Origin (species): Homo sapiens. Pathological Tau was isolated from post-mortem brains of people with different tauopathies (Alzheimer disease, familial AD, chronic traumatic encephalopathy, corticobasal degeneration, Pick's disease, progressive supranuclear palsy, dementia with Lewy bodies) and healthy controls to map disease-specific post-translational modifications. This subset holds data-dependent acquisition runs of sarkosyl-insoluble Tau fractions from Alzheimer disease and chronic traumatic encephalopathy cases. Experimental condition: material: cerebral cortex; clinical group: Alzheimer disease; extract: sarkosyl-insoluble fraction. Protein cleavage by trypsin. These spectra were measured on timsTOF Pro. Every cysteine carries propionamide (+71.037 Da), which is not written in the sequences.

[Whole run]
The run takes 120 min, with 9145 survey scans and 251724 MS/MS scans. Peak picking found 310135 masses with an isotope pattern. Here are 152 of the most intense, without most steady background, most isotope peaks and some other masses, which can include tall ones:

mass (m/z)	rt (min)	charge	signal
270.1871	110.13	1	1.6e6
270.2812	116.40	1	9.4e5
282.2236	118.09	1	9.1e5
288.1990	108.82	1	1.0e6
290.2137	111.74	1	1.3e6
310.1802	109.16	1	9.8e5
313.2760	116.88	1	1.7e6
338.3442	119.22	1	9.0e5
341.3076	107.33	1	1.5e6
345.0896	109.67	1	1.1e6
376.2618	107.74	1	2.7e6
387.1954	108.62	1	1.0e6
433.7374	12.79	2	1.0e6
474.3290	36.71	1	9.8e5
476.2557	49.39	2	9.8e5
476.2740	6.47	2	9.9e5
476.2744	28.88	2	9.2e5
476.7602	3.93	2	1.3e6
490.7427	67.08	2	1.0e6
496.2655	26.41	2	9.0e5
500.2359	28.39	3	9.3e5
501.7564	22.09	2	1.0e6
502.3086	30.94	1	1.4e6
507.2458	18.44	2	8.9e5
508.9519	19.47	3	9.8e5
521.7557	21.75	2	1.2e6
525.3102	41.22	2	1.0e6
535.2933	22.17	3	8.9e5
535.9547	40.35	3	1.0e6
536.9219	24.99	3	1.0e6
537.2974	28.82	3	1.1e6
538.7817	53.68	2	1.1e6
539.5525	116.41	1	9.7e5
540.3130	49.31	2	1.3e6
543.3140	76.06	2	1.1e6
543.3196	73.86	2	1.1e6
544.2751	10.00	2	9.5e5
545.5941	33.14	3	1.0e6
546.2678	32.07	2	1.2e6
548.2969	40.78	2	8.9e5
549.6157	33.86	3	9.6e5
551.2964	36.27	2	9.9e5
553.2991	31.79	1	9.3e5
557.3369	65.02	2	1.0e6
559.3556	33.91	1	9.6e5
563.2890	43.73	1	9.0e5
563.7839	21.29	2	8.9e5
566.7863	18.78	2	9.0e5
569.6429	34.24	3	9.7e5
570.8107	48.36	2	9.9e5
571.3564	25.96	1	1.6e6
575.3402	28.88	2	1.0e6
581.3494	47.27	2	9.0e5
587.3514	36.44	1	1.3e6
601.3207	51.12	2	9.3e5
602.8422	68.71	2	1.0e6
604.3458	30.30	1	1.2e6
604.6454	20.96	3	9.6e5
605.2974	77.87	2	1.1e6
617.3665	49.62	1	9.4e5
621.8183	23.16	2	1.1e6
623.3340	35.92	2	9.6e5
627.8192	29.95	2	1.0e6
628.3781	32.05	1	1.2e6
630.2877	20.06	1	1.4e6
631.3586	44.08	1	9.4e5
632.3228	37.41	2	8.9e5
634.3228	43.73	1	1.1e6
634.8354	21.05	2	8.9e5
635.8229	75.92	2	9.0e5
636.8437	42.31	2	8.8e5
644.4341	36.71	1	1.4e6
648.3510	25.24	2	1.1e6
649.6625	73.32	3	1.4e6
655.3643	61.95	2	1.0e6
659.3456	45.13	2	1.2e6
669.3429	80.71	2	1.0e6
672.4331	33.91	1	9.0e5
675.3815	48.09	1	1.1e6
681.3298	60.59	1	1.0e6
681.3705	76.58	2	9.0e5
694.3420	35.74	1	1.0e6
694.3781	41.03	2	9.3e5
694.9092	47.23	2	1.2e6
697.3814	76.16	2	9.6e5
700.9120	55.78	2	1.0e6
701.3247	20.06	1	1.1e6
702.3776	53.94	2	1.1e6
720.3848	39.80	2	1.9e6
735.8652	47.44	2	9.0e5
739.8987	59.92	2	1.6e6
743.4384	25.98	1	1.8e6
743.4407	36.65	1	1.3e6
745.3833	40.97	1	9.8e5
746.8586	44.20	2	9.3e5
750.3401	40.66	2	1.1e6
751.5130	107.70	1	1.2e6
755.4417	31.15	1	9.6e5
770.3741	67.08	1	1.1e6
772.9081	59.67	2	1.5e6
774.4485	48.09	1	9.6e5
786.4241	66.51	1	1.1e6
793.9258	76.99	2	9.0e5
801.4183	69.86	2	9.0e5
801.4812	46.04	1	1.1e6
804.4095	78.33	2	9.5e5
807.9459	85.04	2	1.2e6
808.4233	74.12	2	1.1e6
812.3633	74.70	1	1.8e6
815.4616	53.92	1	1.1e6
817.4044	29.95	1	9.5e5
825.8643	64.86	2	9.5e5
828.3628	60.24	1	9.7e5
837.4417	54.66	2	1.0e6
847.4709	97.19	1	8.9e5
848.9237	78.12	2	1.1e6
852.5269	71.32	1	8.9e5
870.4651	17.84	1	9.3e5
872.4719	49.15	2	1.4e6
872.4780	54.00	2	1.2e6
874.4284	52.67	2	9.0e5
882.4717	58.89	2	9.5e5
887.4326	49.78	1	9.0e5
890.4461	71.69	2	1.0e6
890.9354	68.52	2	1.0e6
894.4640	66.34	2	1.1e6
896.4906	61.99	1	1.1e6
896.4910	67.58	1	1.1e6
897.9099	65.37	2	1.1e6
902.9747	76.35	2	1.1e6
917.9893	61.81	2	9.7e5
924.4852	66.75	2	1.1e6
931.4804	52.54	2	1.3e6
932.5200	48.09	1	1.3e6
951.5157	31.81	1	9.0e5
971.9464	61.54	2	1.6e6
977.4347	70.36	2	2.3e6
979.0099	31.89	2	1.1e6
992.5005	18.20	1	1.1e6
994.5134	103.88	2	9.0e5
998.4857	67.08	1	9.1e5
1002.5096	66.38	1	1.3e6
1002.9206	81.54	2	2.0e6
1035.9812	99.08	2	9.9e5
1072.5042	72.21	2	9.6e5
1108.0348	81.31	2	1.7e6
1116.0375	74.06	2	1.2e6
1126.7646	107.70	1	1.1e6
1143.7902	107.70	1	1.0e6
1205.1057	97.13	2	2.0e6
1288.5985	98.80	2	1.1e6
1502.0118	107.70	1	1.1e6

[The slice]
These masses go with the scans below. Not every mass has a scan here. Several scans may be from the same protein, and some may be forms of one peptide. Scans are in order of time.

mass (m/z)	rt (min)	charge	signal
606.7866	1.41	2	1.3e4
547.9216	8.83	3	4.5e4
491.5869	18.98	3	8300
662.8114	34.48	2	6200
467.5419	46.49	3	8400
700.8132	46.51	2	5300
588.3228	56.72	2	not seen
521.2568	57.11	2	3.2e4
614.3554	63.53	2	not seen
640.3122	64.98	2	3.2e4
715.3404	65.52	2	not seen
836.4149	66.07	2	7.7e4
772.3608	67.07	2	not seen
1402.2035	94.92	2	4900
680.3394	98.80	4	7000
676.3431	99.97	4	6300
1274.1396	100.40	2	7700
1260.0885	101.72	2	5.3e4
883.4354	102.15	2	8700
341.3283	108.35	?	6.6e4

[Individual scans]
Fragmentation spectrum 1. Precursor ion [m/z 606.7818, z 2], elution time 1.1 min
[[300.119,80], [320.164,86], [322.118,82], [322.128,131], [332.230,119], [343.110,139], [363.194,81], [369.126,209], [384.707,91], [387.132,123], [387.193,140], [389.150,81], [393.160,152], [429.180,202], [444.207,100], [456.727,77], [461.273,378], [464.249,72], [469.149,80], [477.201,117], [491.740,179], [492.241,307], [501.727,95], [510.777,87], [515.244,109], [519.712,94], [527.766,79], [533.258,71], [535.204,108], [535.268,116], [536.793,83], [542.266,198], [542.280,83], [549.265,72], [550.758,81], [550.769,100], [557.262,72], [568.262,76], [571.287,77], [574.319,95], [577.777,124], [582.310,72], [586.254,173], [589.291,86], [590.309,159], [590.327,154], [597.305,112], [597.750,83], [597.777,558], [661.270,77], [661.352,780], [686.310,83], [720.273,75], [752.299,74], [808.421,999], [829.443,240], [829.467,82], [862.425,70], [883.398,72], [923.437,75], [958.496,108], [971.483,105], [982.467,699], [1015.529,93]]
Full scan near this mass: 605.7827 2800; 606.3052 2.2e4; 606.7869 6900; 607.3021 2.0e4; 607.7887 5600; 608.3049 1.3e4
Rank 1: ETCFAEEGKK - almost certain
Protein: Albumin (ALB, P02768)
Labelled peaks:
y3 332.23
b3-H2O 387.13
int CFA 393.16
int EEGK 444.21
y4 461.27
int FAEE 477.20
y8(2+) 491.74
y9-H2O(2+) 533.26
y9(2+) 542.27
y5 590.31
p-H2O(2+) 597.78
y6 661.35
b6 752.30
y7 808.42
y8 982.47

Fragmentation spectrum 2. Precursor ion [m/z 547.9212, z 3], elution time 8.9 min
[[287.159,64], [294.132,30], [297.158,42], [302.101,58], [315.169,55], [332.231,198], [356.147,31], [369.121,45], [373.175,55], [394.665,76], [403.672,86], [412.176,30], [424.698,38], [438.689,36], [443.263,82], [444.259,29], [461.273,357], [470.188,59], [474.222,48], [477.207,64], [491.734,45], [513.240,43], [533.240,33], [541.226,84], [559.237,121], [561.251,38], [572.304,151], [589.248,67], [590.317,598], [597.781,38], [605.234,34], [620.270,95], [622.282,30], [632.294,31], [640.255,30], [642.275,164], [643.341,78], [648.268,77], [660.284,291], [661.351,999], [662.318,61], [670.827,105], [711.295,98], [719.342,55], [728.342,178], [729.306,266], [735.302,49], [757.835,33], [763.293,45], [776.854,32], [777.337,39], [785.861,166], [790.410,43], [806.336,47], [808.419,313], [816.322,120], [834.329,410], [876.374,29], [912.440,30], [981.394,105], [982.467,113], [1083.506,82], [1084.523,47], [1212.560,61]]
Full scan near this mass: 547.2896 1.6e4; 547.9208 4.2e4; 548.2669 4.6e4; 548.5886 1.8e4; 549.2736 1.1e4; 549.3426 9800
Against scan 1, this peptide measures about 429.19 Da heavier. The peaks in common include scan 1's y3, y4, y5, y6, y7, y8 and y8(2+).
Rank 1: ADDKETCFAEEGKK - almost certain
Protein: Albumin (ALB, P02768)
Labelled peaks:
int EGK-H2O 297.16
b3 302.10
int EGK 315.17
y3 332.23
int DKE 373.18
b4-H2O 412.18
y4-H2O 443.26
y4 461.27
int DKET 474.22
y8(2+) 491.73
int KETC 533.24
b5-H2O 541.23
b5 559.24
y5-H2O 572.30
y5 590.32
y10-H2O(2+) 597.78
b6-H2O 642.28
y6-H2O 643.34
b6 660.28
y6 661.35
y11-NH3(2+) 662.32
y11(2+) 670.83
y12-H2O(2+) 719.34
y12(2+) 728.34
y13-H2O(2+) 776.85
y13-NH3(2+) 777.34
y13(2+) 785.86
y7-H2O 790.41
a7 806.34
y7 808.42
b7-H2O 816.32
b7 834.33
b8 981.39
y8 982.47
y9 1083.51
y10 1212.56

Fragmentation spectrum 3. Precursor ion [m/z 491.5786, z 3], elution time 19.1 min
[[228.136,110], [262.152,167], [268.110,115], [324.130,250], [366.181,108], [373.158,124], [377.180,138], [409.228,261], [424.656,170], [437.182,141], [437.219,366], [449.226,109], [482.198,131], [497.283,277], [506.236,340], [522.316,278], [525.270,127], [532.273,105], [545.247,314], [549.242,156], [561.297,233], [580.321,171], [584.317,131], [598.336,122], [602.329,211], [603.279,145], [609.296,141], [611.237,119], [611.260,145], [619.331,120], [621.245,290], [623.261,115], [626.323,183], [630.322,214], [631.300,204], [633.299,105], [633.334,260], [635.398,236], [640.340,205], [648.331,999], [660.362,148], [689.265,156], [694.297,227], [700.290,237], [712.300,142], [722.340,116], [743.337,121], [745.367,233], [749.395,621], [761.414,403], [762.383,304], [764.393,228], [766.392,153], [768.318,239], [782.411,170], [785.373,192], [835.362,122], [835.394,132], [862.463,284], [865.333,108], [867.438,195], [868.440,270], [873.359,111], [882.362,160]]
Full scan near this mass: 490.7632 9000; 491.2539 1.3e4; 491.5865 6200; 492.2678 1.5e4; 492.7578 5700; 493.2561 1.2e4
Rank 1: HADICTLSEKER - almost certain
Protein: Albumin (ALB, P02768)
Labelled peaks:
b3 324.13
y4 561.30
b5 611.26
y5-H2O 630.32
y5-NH3 631.30
y5 648.33
b6-H2O 694.30
y6 761.41
y7 862.46

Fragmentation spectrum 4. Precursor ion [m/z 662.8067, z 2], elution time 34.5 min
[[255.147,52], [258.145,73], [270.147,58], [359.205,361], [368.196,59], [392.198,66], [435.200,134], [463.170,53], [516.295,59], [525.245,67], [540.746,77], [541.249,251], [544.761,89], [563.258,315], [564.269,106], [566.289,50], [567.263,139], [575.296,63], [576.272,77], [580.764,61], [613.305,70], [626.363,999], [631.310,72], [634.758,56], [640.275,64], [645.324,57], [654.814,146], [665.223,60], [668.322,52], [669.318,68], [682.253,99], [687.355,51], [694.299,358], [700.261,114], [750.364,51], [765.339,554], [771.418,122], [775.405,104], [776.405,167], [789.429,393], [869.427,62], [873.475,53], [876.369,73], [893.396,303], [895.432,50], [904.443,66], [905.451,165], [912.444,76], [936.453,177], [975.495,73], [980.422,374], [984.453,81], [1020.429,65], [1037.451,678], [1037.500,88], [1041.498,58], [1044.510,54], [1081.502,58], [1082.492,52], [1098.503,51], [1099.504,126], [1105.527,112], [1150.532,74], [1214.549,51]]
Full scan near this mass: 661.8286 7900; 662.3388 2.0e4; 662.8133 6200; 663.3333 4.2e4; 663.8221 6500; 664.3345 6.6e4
Rank 1: SSLGSQAMQMER - almost certain
Protein: Breakpoint cluster region protein (BCR, P11274)
Labelled peaks:
int SLG 258.15
b3-H2O 270.15
y3 435.20
y4 563.26
y10-NH3(2+) 567.26
b7 631.31
y5 694.30
y6 765.34
y7-NH3 876.37
y7 893.40
y8 980.42
y9-NH3 1020.43
y9 1037.45
y10 1150.53

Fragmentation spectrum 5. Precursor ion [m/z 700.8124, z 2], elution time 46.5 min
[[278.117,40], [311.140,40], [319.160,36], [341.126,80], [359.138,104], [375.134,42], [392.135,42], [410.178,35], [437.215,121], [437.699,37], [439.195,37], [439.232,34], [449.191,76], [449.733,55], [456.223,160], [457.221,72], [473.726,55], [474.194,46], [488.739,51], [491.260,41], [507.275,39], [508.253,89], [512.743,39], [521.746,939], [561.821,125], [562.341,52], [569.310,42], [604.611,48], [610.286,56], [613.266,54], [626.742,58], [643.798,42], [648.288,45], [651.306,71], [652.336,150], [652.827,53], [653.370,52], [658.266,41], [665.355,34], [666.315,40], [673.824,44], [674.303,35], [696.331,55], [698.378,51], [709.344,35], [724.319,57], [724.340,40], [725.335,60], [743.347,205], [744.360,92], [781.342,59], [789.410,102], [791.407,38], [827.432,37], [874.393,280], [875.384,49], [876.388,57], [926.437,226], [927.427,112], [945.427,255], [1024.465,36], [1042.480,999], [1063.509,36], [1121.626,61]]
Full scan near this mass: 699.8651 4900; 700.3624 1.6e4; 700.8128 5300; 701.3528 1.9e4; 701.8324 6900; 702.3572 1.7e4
Rank 1: DGWPAMCIHGDK - almost certain
Protein: Probable ATP-dependent RNA helicase DDX17 (DDX17, Q92841)
Labelled peaks:
y3 319.16
b3-H2O 341.13
b3 359.14
y7(2+) 437.70
y4-NH3 439.20
y4 456.22
y9-H2O(2+) 512.74
y9(2+) 521.75
y5 569.31
b6 658.27
y6-H2O 725.34
y6 743.35
y7 874.39
y8-H2O 927.43
y8 945.43
y9-H2O 1024.47
y9 1042.48

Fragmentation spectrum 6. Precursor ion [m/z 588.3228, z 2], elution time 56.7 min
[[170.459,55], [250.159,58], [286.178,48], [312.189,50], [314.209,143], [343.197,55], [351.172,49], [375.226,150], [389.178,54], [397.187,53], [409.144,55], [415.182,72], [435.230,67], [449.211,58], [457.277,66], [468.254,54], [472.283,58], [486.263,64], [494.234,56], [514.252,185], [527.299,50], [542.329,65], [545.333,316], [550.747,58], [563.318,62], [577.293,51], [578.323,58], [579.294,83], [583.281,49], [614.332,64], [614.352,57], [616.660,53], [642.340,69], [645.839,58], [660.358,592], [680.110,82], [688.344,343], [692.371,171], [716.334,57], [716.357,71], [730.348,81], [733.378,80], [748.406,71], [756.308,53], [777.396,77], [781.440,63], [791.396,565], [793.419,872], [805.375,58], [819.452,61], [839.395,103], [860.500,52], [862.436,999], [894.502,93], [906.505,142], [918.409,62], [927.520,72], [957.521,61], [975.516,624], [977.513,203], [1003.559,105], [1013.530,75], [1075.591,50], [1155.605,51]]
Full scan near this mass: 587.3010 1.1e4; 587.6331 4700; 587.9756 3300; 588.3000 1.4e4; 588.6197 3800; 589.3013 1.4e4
Rank 1: TVIAMN[Deamidated]GIEVK - almost certain
Protein: Breakpoint cluster region protein (BCR, P11274)
Labelled peaks:
b3 314.21
y3 375.23
int N[Deamidated]GIE 415.18
y5 545.33
y6-H2O 642.34
y6 660.36
b7 688.34
y7 791.40
y8 862.44
y9-H2O 957.52
y9 975.52

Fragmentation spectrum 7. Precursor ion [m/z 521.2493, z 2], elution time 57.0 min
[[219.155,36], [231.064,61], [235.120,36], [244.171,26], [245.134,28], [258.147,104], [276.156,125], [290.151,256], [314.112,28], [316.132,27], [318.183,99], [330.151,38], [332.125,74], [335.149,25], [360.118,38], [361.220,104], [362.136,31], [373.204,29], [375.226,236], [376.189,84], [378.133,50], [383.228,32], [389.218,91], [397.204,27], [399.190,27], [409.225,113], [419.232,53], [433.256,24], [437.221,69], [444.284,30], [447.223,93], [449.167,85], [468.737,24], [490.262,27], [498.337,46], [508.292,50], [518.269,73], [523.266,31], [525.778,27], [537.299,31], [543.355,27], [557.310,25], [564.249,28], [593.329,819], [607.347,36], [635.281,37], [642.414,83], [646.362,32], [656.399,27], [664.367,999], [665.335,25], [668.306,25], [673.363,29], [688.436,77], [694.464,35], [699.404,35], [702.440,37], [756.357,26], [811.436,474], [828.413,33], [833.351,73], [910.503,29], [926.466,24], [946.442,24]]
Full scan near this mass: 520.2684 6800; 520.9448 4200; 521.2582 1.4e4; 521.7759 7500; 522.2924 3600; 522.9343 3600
Rank 1: DDFAAFVEK - almost certain
Protein: Albumin (ALB, P02768)
Labelled peaks:
b2 231.06
y2-H2O 258.15
y2 276.16
int FAA 290.15
int AFV 318.18
b3-H2O 360.12
y3 375.23
int FVE 376.19
b3 378.13
int AAFV 389.22
int FAAF 437.22
int AFVE 447.22
b4 449.17
y5 593.33
y6-H2O 646.36
y6 664.37
y7 811.44
y8 926.47

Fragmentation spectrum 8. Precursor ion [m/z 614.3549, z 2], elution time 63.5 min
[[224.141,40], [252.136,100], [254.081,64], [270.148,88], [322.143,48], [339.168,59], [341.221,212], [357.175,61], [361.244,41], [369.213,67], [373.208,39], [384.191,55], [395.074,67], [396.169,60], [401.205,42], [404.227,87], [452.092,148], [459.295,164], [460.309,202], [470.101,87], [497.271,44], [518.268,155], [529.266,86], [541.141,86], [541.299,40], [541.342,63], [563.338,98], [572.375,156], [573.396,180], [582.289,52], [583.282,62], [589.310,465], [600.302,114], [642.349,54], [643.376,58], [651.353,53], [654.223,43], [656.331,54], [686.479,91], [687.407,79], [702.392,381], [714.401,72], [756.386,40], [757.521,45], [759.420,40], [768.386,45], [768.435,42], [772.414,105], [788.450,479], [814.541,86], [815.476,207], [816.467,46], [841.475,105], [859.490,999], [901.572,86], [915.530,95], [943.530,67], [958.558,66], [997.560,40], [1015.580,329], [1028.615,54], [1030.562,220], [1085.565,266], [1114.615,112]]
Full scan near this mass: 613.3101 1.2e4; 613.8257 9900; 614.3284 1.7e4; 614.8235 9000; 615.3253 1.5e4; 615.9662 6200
Rank 1: [Delta:H(2)C(2)]-VSGVATDIQALK - highly likely
Protein: Breakpoint cluster region protein (BCR, P11274)
Labelled peaks:
b3-H2O 252.14
b3 270.15
a4 341.22
int DIQ 357.18
b4 369.21
int ATDI 401.21
y4 459.30
b6 541.30
y5 572.38
b7 656.33
y6 687.41
y7 788.45
y8-H2O 841.48
y8 859.49
y9 958.56
y10-H2O 997.56
y10 1015.58
y11-NH3 1085.57

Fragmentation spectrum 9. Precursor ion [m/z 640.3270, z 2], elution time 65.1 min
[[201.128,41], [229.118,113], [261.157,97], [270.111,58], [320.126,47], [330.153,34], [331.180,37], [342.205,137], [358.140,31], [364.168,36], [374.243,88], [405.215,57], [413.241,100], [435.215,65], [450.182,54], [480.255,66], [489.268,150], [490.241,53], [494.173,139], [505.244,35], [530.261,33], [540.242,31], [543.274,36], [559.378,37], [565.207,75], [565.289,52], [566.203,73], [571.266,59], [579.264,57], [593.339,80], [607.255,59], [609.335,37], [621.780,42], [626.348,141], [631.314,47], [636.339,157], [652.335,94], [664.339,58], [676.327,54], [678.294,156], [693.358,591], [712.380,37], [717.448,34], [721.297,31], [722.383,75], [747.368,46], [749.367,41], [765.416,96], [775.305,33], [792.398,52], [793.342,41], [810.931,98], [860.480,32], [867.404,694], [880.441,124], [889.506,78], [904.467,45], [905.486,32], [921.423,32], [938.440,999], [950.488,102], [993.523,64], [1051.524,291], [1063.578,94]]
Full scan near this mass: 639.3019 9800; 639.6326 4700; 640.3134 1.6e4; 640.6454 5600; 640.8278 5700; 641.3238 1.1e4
Rank 1: DIIACGFDINK - almost certain
Protein: Tryptophan--tRNA ligase, cytoplasmic (WARS1, P23381)
Labelled peaks:
b2 229.12
y2 261.16
int GFD 320.13
b3 342.21
y3 374.24
b4 413.24
int ACGF 450.18
y4 489.27
int CGFD 494.17
p-H2O(2+) 631.31
y5 636.34
y6-NH3 676.33
y6 693.36
y7 867.40
y8-NH3 921.42
y8 938.44
y9 1051.52

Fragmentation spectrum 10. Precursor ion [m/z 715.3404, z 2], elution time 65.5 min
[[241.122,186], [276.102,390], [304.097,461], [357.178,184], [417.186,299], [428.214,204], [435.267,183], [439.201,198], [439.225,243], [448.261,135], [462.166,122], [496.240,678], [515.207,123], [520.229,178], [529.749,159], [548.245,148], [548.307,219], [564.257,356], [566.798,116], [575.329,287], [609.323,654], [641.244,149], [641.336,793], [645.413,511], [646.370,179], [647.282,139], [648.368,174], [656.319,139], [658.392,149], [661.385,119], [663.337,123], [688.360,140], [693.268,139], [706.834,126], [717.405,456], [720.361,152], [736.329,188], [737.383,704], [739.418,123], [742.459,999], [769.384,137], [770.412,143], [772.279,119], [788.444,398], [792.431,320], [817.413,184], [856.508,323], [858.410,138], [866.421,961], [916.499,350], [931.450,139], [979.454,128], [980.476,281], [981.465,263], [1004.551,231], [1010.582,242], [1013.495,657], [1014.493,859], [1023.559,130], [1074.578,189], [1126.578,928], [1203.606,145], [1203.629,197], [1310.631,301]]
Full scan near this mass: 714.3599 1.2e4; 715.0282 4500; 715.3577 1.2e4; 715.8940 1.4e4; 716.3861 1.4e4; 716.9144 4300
Rank 1: CELFEQLGEYK - almost certain
Protein: Albumin (ALB, P02768)
Labelled peaks:
a2 276.10
b2 304.10
b3 417.19
int EQLG 428.21
y3 439.23
y4 496.24
b4 564.26
y5 609.32
p-NH3(2+) 706.83
y6-NH3 720.36
y6 737.38
y7 866.42
y8 1013.50
y9 1126.58

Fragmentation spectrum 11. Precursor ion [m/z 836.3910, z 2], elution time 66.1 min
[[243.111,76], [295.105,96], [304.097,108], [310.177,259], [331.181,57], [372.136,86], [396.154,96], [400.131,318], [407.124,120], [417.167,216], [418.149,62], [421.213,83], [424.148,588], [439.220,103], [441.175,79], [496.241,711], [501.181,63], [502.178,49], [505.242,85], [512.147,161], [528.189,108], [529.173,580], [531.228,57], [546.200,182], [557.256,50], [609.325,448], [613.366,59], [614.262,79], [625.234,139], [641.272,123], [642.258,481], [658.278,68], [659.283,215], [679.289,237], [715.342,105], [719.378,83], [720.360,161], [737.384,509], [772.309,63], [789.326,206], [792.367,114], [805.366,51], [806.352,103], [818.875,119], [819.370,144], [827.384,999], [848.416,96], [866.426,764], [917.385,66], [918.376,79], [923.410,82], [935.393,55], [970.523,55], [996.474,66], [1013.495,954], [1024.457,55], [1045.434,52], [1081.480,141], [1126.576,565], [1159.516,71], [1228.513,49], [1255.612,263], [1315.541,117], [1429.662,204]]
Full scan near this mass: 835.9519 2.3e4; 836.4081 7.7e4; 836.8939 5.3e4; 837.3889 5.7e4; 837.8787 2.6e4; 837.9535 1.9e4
Compared with scan 10, this peptide measures about 242.10 Da heavier. The peaks in common include that scan's y3, y4, y5, y6, y7, y8 and y9. Moved by the same mass: scan 10's b2 to 546.20 (b4 here), b3 to 659.28 (b5 here), b4 to 806.35 (b6 here).
Rank 1: QNCELFEQLGEYK - almost certain
Protein: Albumin (ALB, P02768)
Labelled peaks:
b2 243.11
int CE 304.10
y2 310.18
b3-NH3 400.13
y3-H2O 421.21
y3 439.22
y4 496.24
b4-H2O 528.19
b4-NH3 529.17
int NCEL 531.23
b4 546.20
y5 609.33
b5-H2O 641.27
b5-NH3 642.26
b5 659.28
y11(2+) 715.34
y6-H2O 719.38
y6-NH3 720.36
y6 737.38
b6-NH3 789.33
b6 806.35
p-H2O(2+) 827.38
y7-H2O 848.42
y7 866.43
b7-H2O 917.39
b7-NH3 918.38
b7 935.39
y8-NH3 996.47
y8 1013.50
b8-H2O 1045.43
y9 1126.58
b9-NH3 1159.52
y10 1255.61
y11 1429.66

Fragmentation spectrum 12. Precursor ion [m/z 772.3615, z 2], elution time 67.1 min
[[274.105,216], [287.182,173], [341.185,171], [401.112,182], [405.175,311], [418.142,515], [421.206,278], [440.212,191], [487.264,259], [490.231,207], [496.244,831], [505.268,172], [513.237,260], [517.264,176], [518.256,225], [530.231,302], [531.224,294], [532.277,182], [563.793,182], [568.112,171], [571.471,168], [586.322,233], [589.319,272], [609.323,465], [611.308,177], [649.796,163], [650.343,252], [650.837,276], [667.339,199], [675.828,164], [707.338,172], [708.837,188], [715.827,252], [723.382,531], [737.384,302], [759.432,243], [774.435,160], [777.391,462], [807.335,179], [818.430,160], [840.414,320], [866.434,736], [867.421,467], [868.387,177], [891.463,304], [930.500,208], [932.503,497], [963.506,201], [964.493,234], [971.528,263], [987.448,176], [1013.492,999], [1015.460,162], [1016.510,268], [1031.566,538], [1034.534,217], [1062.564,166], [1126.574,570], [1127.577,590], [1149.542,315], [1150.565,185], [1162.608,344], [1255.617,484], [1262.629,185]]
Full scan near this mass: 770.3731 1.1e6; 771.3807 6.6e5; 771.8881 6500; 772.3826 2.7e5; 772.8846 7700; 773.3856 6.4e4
Compared with scan 10, the neutral mass is about 114.04 Da heavier. Recurring here: that scan's y4, y5, y6, y7, y8 and y9. Shifted by that mass: that scan's b2 to 418.14 (b3 here), b3 to 531.22 (b4 here).
Rank 1: NCELFEQLGEYK - almost certain
Protein: Albumin (ALB, P02768)
Labelled peaks:
b3-NH3 401.11
int FEQ 405.18
b3 418.14
y3-H2O 421.21
y4 496.24
b4 531.22
y9(2+) 563.79
y5 609.32
y6 737.38
b6 807.34
y7 866.43
y8 1013.49
y9 1126.57
y9+i 1127.58
y10 1255.62

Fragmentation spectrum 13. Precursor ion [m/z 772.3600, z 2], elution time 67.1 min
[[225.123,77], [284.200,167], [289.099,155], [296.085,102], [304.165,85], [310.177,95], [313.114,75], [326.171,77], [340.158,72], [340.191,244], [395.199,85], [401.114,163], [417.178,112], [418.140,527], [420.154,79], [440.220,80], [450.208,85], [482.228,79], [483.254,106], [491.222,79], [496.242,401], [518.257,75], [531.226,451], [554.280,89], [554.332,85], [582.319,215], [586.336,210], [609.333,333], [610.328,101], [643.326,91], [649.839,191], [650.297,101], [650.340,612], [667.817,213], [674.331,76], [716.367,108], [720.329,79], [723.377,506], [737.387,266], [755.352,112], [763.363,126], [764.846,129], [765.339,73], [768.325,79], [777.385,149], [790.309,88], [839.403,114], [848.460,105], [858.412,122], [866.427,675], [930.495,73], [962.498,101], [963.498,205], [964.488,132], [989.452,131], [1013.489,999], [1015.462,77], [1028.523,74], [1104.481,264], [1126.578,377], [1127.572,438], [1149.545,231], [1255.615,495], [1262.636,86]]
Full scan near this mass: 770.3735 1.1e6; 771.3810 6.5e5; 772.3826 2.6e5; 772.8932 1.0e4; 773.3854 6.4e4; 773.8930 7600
Same precursor as scan 12 and at about the same time. The peaks in common include that scan's b4, y4, y5, y6, y7, y8, y9 and y10.
Rank 1: NCELFEQLGEYK - almost certain
Protein: Albumin (ALB, P02768)
Labelled peaks:
b2 289.10
y2 310.18
b3-NH3 401.11
int CEL 417.18
b3 418.14
y4 496.24
b4 531.23
y5 609.33
y6 737.39
p-H2O(2+) 763.36
b6-NH3 790.31
y7 866.43
y8 1013.49
y9 1126.58
y9+i 1127.57
y10 1255.62

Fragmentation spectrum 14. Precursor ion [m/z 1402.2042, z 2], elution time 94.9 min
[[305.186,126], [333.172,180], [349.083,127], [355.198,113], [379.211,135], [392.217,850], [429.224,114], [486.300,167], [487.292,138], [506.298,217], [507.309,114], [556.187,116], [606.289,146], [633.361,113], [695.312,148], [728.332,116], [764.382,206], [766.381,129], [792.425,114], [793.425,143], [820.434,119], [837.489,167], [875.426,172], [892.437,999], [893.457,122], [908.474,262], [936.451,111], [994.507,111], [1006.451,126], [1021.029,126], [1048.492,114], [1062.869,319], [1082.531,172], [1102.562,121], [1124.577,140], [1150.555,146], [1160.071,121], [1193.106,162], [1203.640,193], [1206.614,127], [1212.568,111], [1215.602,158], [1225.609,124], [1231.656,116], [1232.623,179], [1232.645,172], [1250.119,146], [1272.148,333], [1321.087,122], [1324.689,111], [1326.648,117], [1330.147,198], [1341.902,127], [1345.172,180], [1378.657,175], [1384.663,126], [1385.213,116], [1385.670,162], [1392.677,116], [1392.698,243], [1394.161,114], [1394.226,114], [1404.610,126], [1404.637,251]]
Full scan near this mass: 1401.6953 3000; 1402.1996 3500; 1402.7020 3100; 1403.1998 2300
Rank 1: SATLLYDQPLQVFTGSSSSSDLISGTK as its M+1 isotope - about even or SATLLYDQPLQ[Deamidated]VFTGSSSSSDLISGTK - less likely
A deamidated peptide is hard to tell from a heavier isotope of the unmodified one.
Protein: Erbin (ERBIN, Q96RT1)
Labelled peaks, taking the likeliest candidate:
y3 305.19
b4-H2O 355.20
y4 392.22
b5 486.30
y5-H2O 487.29
b7 764.38
y8 820.43
b8-NH3 875.43
b8 892.44
y10 994.51
b10 1102.56
y12-H2O 1150.56
y23-H2O(2+) 1206.61
y23(2+) 1215.60
y13 1225.61
y24(2+) 1272.15
y14 1326.65
p-H2O(2+) 1392.70

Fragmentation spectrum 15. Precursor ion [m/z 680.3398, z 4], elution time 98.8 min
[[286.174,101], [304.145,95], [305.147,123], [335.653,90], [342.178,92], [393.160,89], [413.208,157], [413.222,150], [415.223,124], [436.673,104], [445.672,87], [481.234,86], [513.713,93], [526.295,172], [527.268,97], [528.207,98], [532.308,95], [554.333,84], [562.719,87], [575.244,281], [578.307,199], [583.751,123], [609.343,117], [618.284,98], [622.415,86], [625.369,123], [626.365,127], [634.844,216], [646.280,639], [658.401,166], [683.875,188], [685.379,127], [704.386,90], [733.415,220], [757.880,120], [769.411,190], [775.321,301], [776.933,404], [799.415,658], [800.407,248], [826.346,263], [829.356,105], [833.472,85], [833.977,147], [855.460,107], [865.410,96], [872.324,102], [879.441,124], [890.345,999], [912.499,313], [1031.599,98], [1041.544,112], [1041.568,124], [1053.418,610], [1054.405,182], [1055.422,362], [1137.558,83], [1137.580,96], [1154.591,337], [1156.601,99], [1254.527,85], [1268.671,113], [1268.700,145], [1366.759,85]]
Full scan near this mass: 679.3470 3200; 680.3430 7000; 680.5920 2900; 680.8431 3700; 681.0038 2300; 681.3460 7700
Rank 1: RM[Oxidation]PCAEDYLSVVLNQLCVLHEK - almost certain
Protein: Albumin (ALB, P02768)
Labelled peaks:
int SVV 286.17
b2 304.15
y3 413.21
b7-H2O(2+) 436.67
b7(2+) 445.67
y4 526.30
b4 575.24
b9(2+) 583.75
a5 618.28
y5 625.37
b5 646.28
y11(2+) 683.88
y12(2+) 733.42
b6 775.32
y13(2+) 776.93
y6 799.42
b7-CH4SO 826.35
y14(2+) 833.47
y14(2+)+i 833.98
b7-H2O 872.32
b7 890.35
y7 912.50
b8 1053.42
y9-NH3 1137.58
y9 1154.59
y11 1366.76

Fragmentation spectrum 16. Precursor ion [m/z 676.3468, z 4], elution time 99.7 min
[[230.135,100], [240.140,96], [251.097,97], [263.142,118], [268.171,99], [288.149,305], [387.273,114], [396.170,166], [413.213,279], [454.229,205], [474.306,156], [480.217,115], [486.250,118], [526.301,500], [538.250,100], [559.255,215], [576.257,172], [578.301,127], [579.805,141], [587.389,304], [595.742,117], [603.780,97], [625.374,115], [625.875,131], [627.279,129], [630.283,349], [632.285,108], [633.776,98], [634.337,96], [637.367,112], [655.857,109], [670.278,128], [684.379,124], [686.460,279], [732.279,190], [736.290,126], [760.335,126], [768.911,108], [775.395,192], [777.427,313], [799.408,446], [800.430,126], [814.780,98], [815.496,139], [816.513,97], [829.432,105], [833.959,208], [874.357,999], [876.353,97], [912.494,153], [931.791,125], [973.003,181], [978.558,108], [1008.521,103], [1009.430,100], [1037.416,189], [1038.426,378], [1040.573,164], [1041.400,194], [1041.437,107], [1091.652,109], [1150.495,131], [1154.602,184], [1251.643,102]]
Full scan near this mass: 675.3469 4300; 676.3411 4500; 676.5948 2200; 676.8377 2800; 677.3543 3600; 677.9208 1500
Relative to scan 15, this peptide measures about 15.97 Da lighter. Shared peaks include scan 15's y3, y4, y5, y6, y7 and y9. Shifted by that mass: that scan's b7 to 874.36.
Rank 1: RMPCAEDYLSVVLNQLCVLHEK - almost certain
Protein: Albumin (ALB, P02768)
Labelled peaks:
b2 288.15
y3 413.21
y4 526.30
b4 559.26
y5 625.37
b5 630.28
y10(2+) 634.34
y6 799.41
b7 874.36
y7 912.49
a8 1009.43
b8 1037.42
y8 1040.57
b9 1150.50
y9 1154.60

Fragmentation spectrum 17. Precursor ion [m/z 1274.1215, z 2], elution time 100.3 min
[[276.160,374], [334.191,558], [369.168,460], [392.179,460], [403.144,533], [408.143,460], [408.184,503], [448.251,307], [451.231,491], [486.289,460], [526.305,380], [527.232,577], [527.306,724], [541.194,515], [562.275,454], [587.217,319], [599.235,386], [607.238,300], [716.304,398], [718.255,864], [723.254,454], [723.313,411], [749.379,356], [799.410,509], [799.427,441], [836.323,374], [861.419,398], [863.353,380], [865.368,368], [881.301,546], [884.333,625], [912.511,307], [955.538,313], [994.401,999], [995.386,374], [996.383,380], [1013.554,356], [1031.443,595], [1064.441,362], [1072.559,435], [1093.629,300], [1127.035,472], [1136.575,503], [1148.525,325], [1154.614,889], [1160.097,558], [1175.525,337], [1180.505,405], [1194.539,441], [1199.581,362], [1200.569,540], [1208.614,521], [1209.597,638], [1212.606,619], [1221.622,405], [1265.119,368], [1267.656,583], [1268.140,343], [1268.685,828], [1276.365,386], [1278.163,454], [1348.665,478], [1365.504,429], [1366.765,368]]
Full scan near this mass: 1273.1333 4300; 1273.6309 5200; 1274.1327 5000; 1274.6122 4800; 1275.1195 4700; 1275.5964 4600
Rank 1: MPCAEDYLSVVLNQLCVLHEK as its M+1 isotope - more likely than not or MPCAEDYLSVVLN[Deamidated]QLCVLHEK - less likely
A deamidated peptide is hard to tell from a heavier isotope of the unmodified one.
Protein: Albumin (ALB, P02768), if the peptide is right
Labelled peaks, taking the likeliest candidate:
y2 276.16
b3 403.14
int EDY 408.14
y4 526.31
y4+i 527.31
int PCAED 587.22
b6 718.26
y6 799.41
b7 881.30
y7 912.51
b8 994.40
y18(2+) 1072.56
b19-H2O(2+) 1127.04
y9-H2O 1136.58
y9 1154.61
b10 1180.51
y20-NH3(2+) 1199.58
b20(2+) 1200.57
p-NH3(2+) 1265.12
y11 1366.77

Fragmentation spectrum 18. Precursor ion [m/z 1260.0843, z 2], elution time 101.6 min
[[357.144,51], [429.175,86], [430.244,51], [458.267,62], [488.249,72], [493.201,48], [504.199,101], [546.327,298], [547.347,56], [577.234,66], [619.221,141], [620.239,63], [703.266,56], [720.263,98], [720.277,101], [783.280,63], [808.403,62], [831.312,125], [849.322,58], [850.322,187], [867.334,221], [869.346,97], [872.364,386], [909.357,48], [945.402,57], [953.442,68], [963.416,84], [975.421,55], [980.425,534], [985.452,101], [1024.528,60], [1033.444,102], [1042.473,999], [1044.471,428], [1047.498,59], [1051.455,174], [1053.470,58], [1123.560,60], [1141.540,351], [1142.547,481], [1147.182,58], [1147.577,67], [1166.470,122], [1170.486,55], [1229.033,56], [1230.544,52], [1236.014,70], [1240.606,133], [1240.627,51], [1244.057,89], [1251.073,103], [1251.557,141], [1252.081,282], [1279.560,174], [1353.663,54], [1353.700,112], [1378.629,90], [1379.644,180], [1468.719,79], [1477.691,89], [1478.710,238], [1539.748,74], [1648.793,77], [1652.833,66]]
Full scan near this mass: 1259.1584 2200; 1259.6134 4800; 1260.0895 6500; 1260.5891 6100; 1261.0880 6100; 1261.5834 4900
Rank 1: no confident match

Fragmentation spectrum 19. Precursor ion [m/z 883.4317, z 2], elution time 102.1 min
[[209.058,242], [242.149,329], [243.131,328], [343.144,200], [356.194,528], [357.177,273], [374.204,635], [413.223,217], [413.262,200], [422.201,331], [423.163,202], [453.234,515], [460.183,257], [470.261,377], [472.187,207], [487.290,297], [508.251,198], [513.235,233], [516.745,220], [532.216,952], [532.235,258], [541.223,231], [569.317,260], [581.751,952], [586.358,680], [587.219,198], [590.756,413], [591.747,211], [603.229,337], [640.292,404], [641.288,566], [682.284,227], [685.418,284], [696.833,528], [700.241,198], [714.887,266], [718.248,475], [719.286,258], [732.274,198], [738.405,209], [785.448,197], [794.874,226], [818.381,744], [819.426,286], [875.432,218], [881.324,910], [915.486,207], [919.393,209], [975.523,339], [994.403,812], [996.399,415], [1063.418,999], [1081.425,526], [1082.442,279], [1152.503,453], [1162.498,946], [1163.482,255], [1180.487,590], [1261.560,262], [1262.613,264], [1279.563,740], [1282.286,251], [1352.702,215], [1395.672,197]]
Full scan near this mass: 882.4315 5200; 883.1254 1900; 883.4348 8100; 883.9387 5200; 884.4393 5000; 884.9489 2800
Rank 1: MPCAEDYLSVVLNQL - more likely than not or PMCAEDYLSVVLNQL - less likely
These differ by one swap of neighbours.
Protein: Albumin (ALB, P02768), if the peptide is right
Labelled peaks, taking the likeliest candidate:
y2-H2O 242.15
y2-NH3 243.13
int PCA 343.14
y3-H2O 356.19
y3-NH3 357.18
y3 374.20
y4-NH3 470.26
int PCAE 472.19
y4 487.29
y5 586.36
b5 603.23
y6 685.42
b6-H2O 700.24
b6 718.25
b7 881.32
b8 994.40
b9-H2O 1063.42
b9 1081.43
a10 1152.50
b10-H2O 1162.50
b10 1180.49
b11-H2O 1261.56
b11 1279.56

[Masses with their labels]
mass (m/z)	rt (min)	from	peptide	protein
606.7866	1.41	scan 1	ETCFAEEGKK	ALB
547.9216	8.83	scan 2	ADDKETCFAEEGKK	ALB
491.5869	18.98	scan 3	HADICTLSEKER	ALB
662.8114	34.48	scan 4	SSLGSQAMQMER	BCR
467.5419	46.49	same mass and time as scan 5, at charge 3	DGWPAMCIHGDK	DDX17
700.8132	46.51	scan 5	DGWPAMCIHGDK	DDX17
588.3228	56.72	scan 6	TVIAMN[Deamidated]GIEVK	BCR
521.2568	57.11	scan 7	DDFAAFVEK	ALB
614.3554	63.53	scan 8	[Delta:H(2)C(2)]-VSGVATDIQALK	BCR
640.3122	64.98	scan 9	DIIACGFDINK	WARS1
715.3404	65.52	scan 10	CELFEQLGEYK	ALB
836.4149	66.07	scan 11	QNCELFEQLGEYK	ALB
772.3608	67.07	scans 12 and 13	NCELFEQLGEYK	ALB
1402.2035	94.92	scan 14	SATLLYDQPLQVFTGSSSSSDLISGTK as its M+1 isotope (uncertain)	ERBIN
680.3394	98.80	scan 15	RM[Oxidation]PCAEDYLSVVLNQLCVLHEK	ALB
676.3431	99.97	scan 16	RMPCAEDYLSVVLNQLCVLHEK	ALB
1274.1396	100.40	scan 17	MPCAEDYLSVVLNQLCVLHEK as its M+1 isotope (uncertain)	ALB, if the peptide is right
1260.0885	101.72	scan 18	unassigned	-
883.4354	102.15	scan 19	MPCAEDYLSVVLNQL (uncertain)	ALB, if the peptide is right
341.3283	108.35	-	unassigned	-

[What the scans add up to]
- Scans 1, 2, 3, 7, 10, 11, 12, 13, 15 and 16: 8 peptides of Albumin (ALB, P02768). These scans cover residues 414-426, 469-490, 534-545, 573-581 and 585-598 of its 609 residues. Scans 17 and 19 may belong here too.
- Scans 4, 6 and 8: 3 peptides of Breakpoint cluster region protein (BCR, P11274). These scans cover residues 201-212, 1018-1028 and 1091-1102 of its 1271 residues.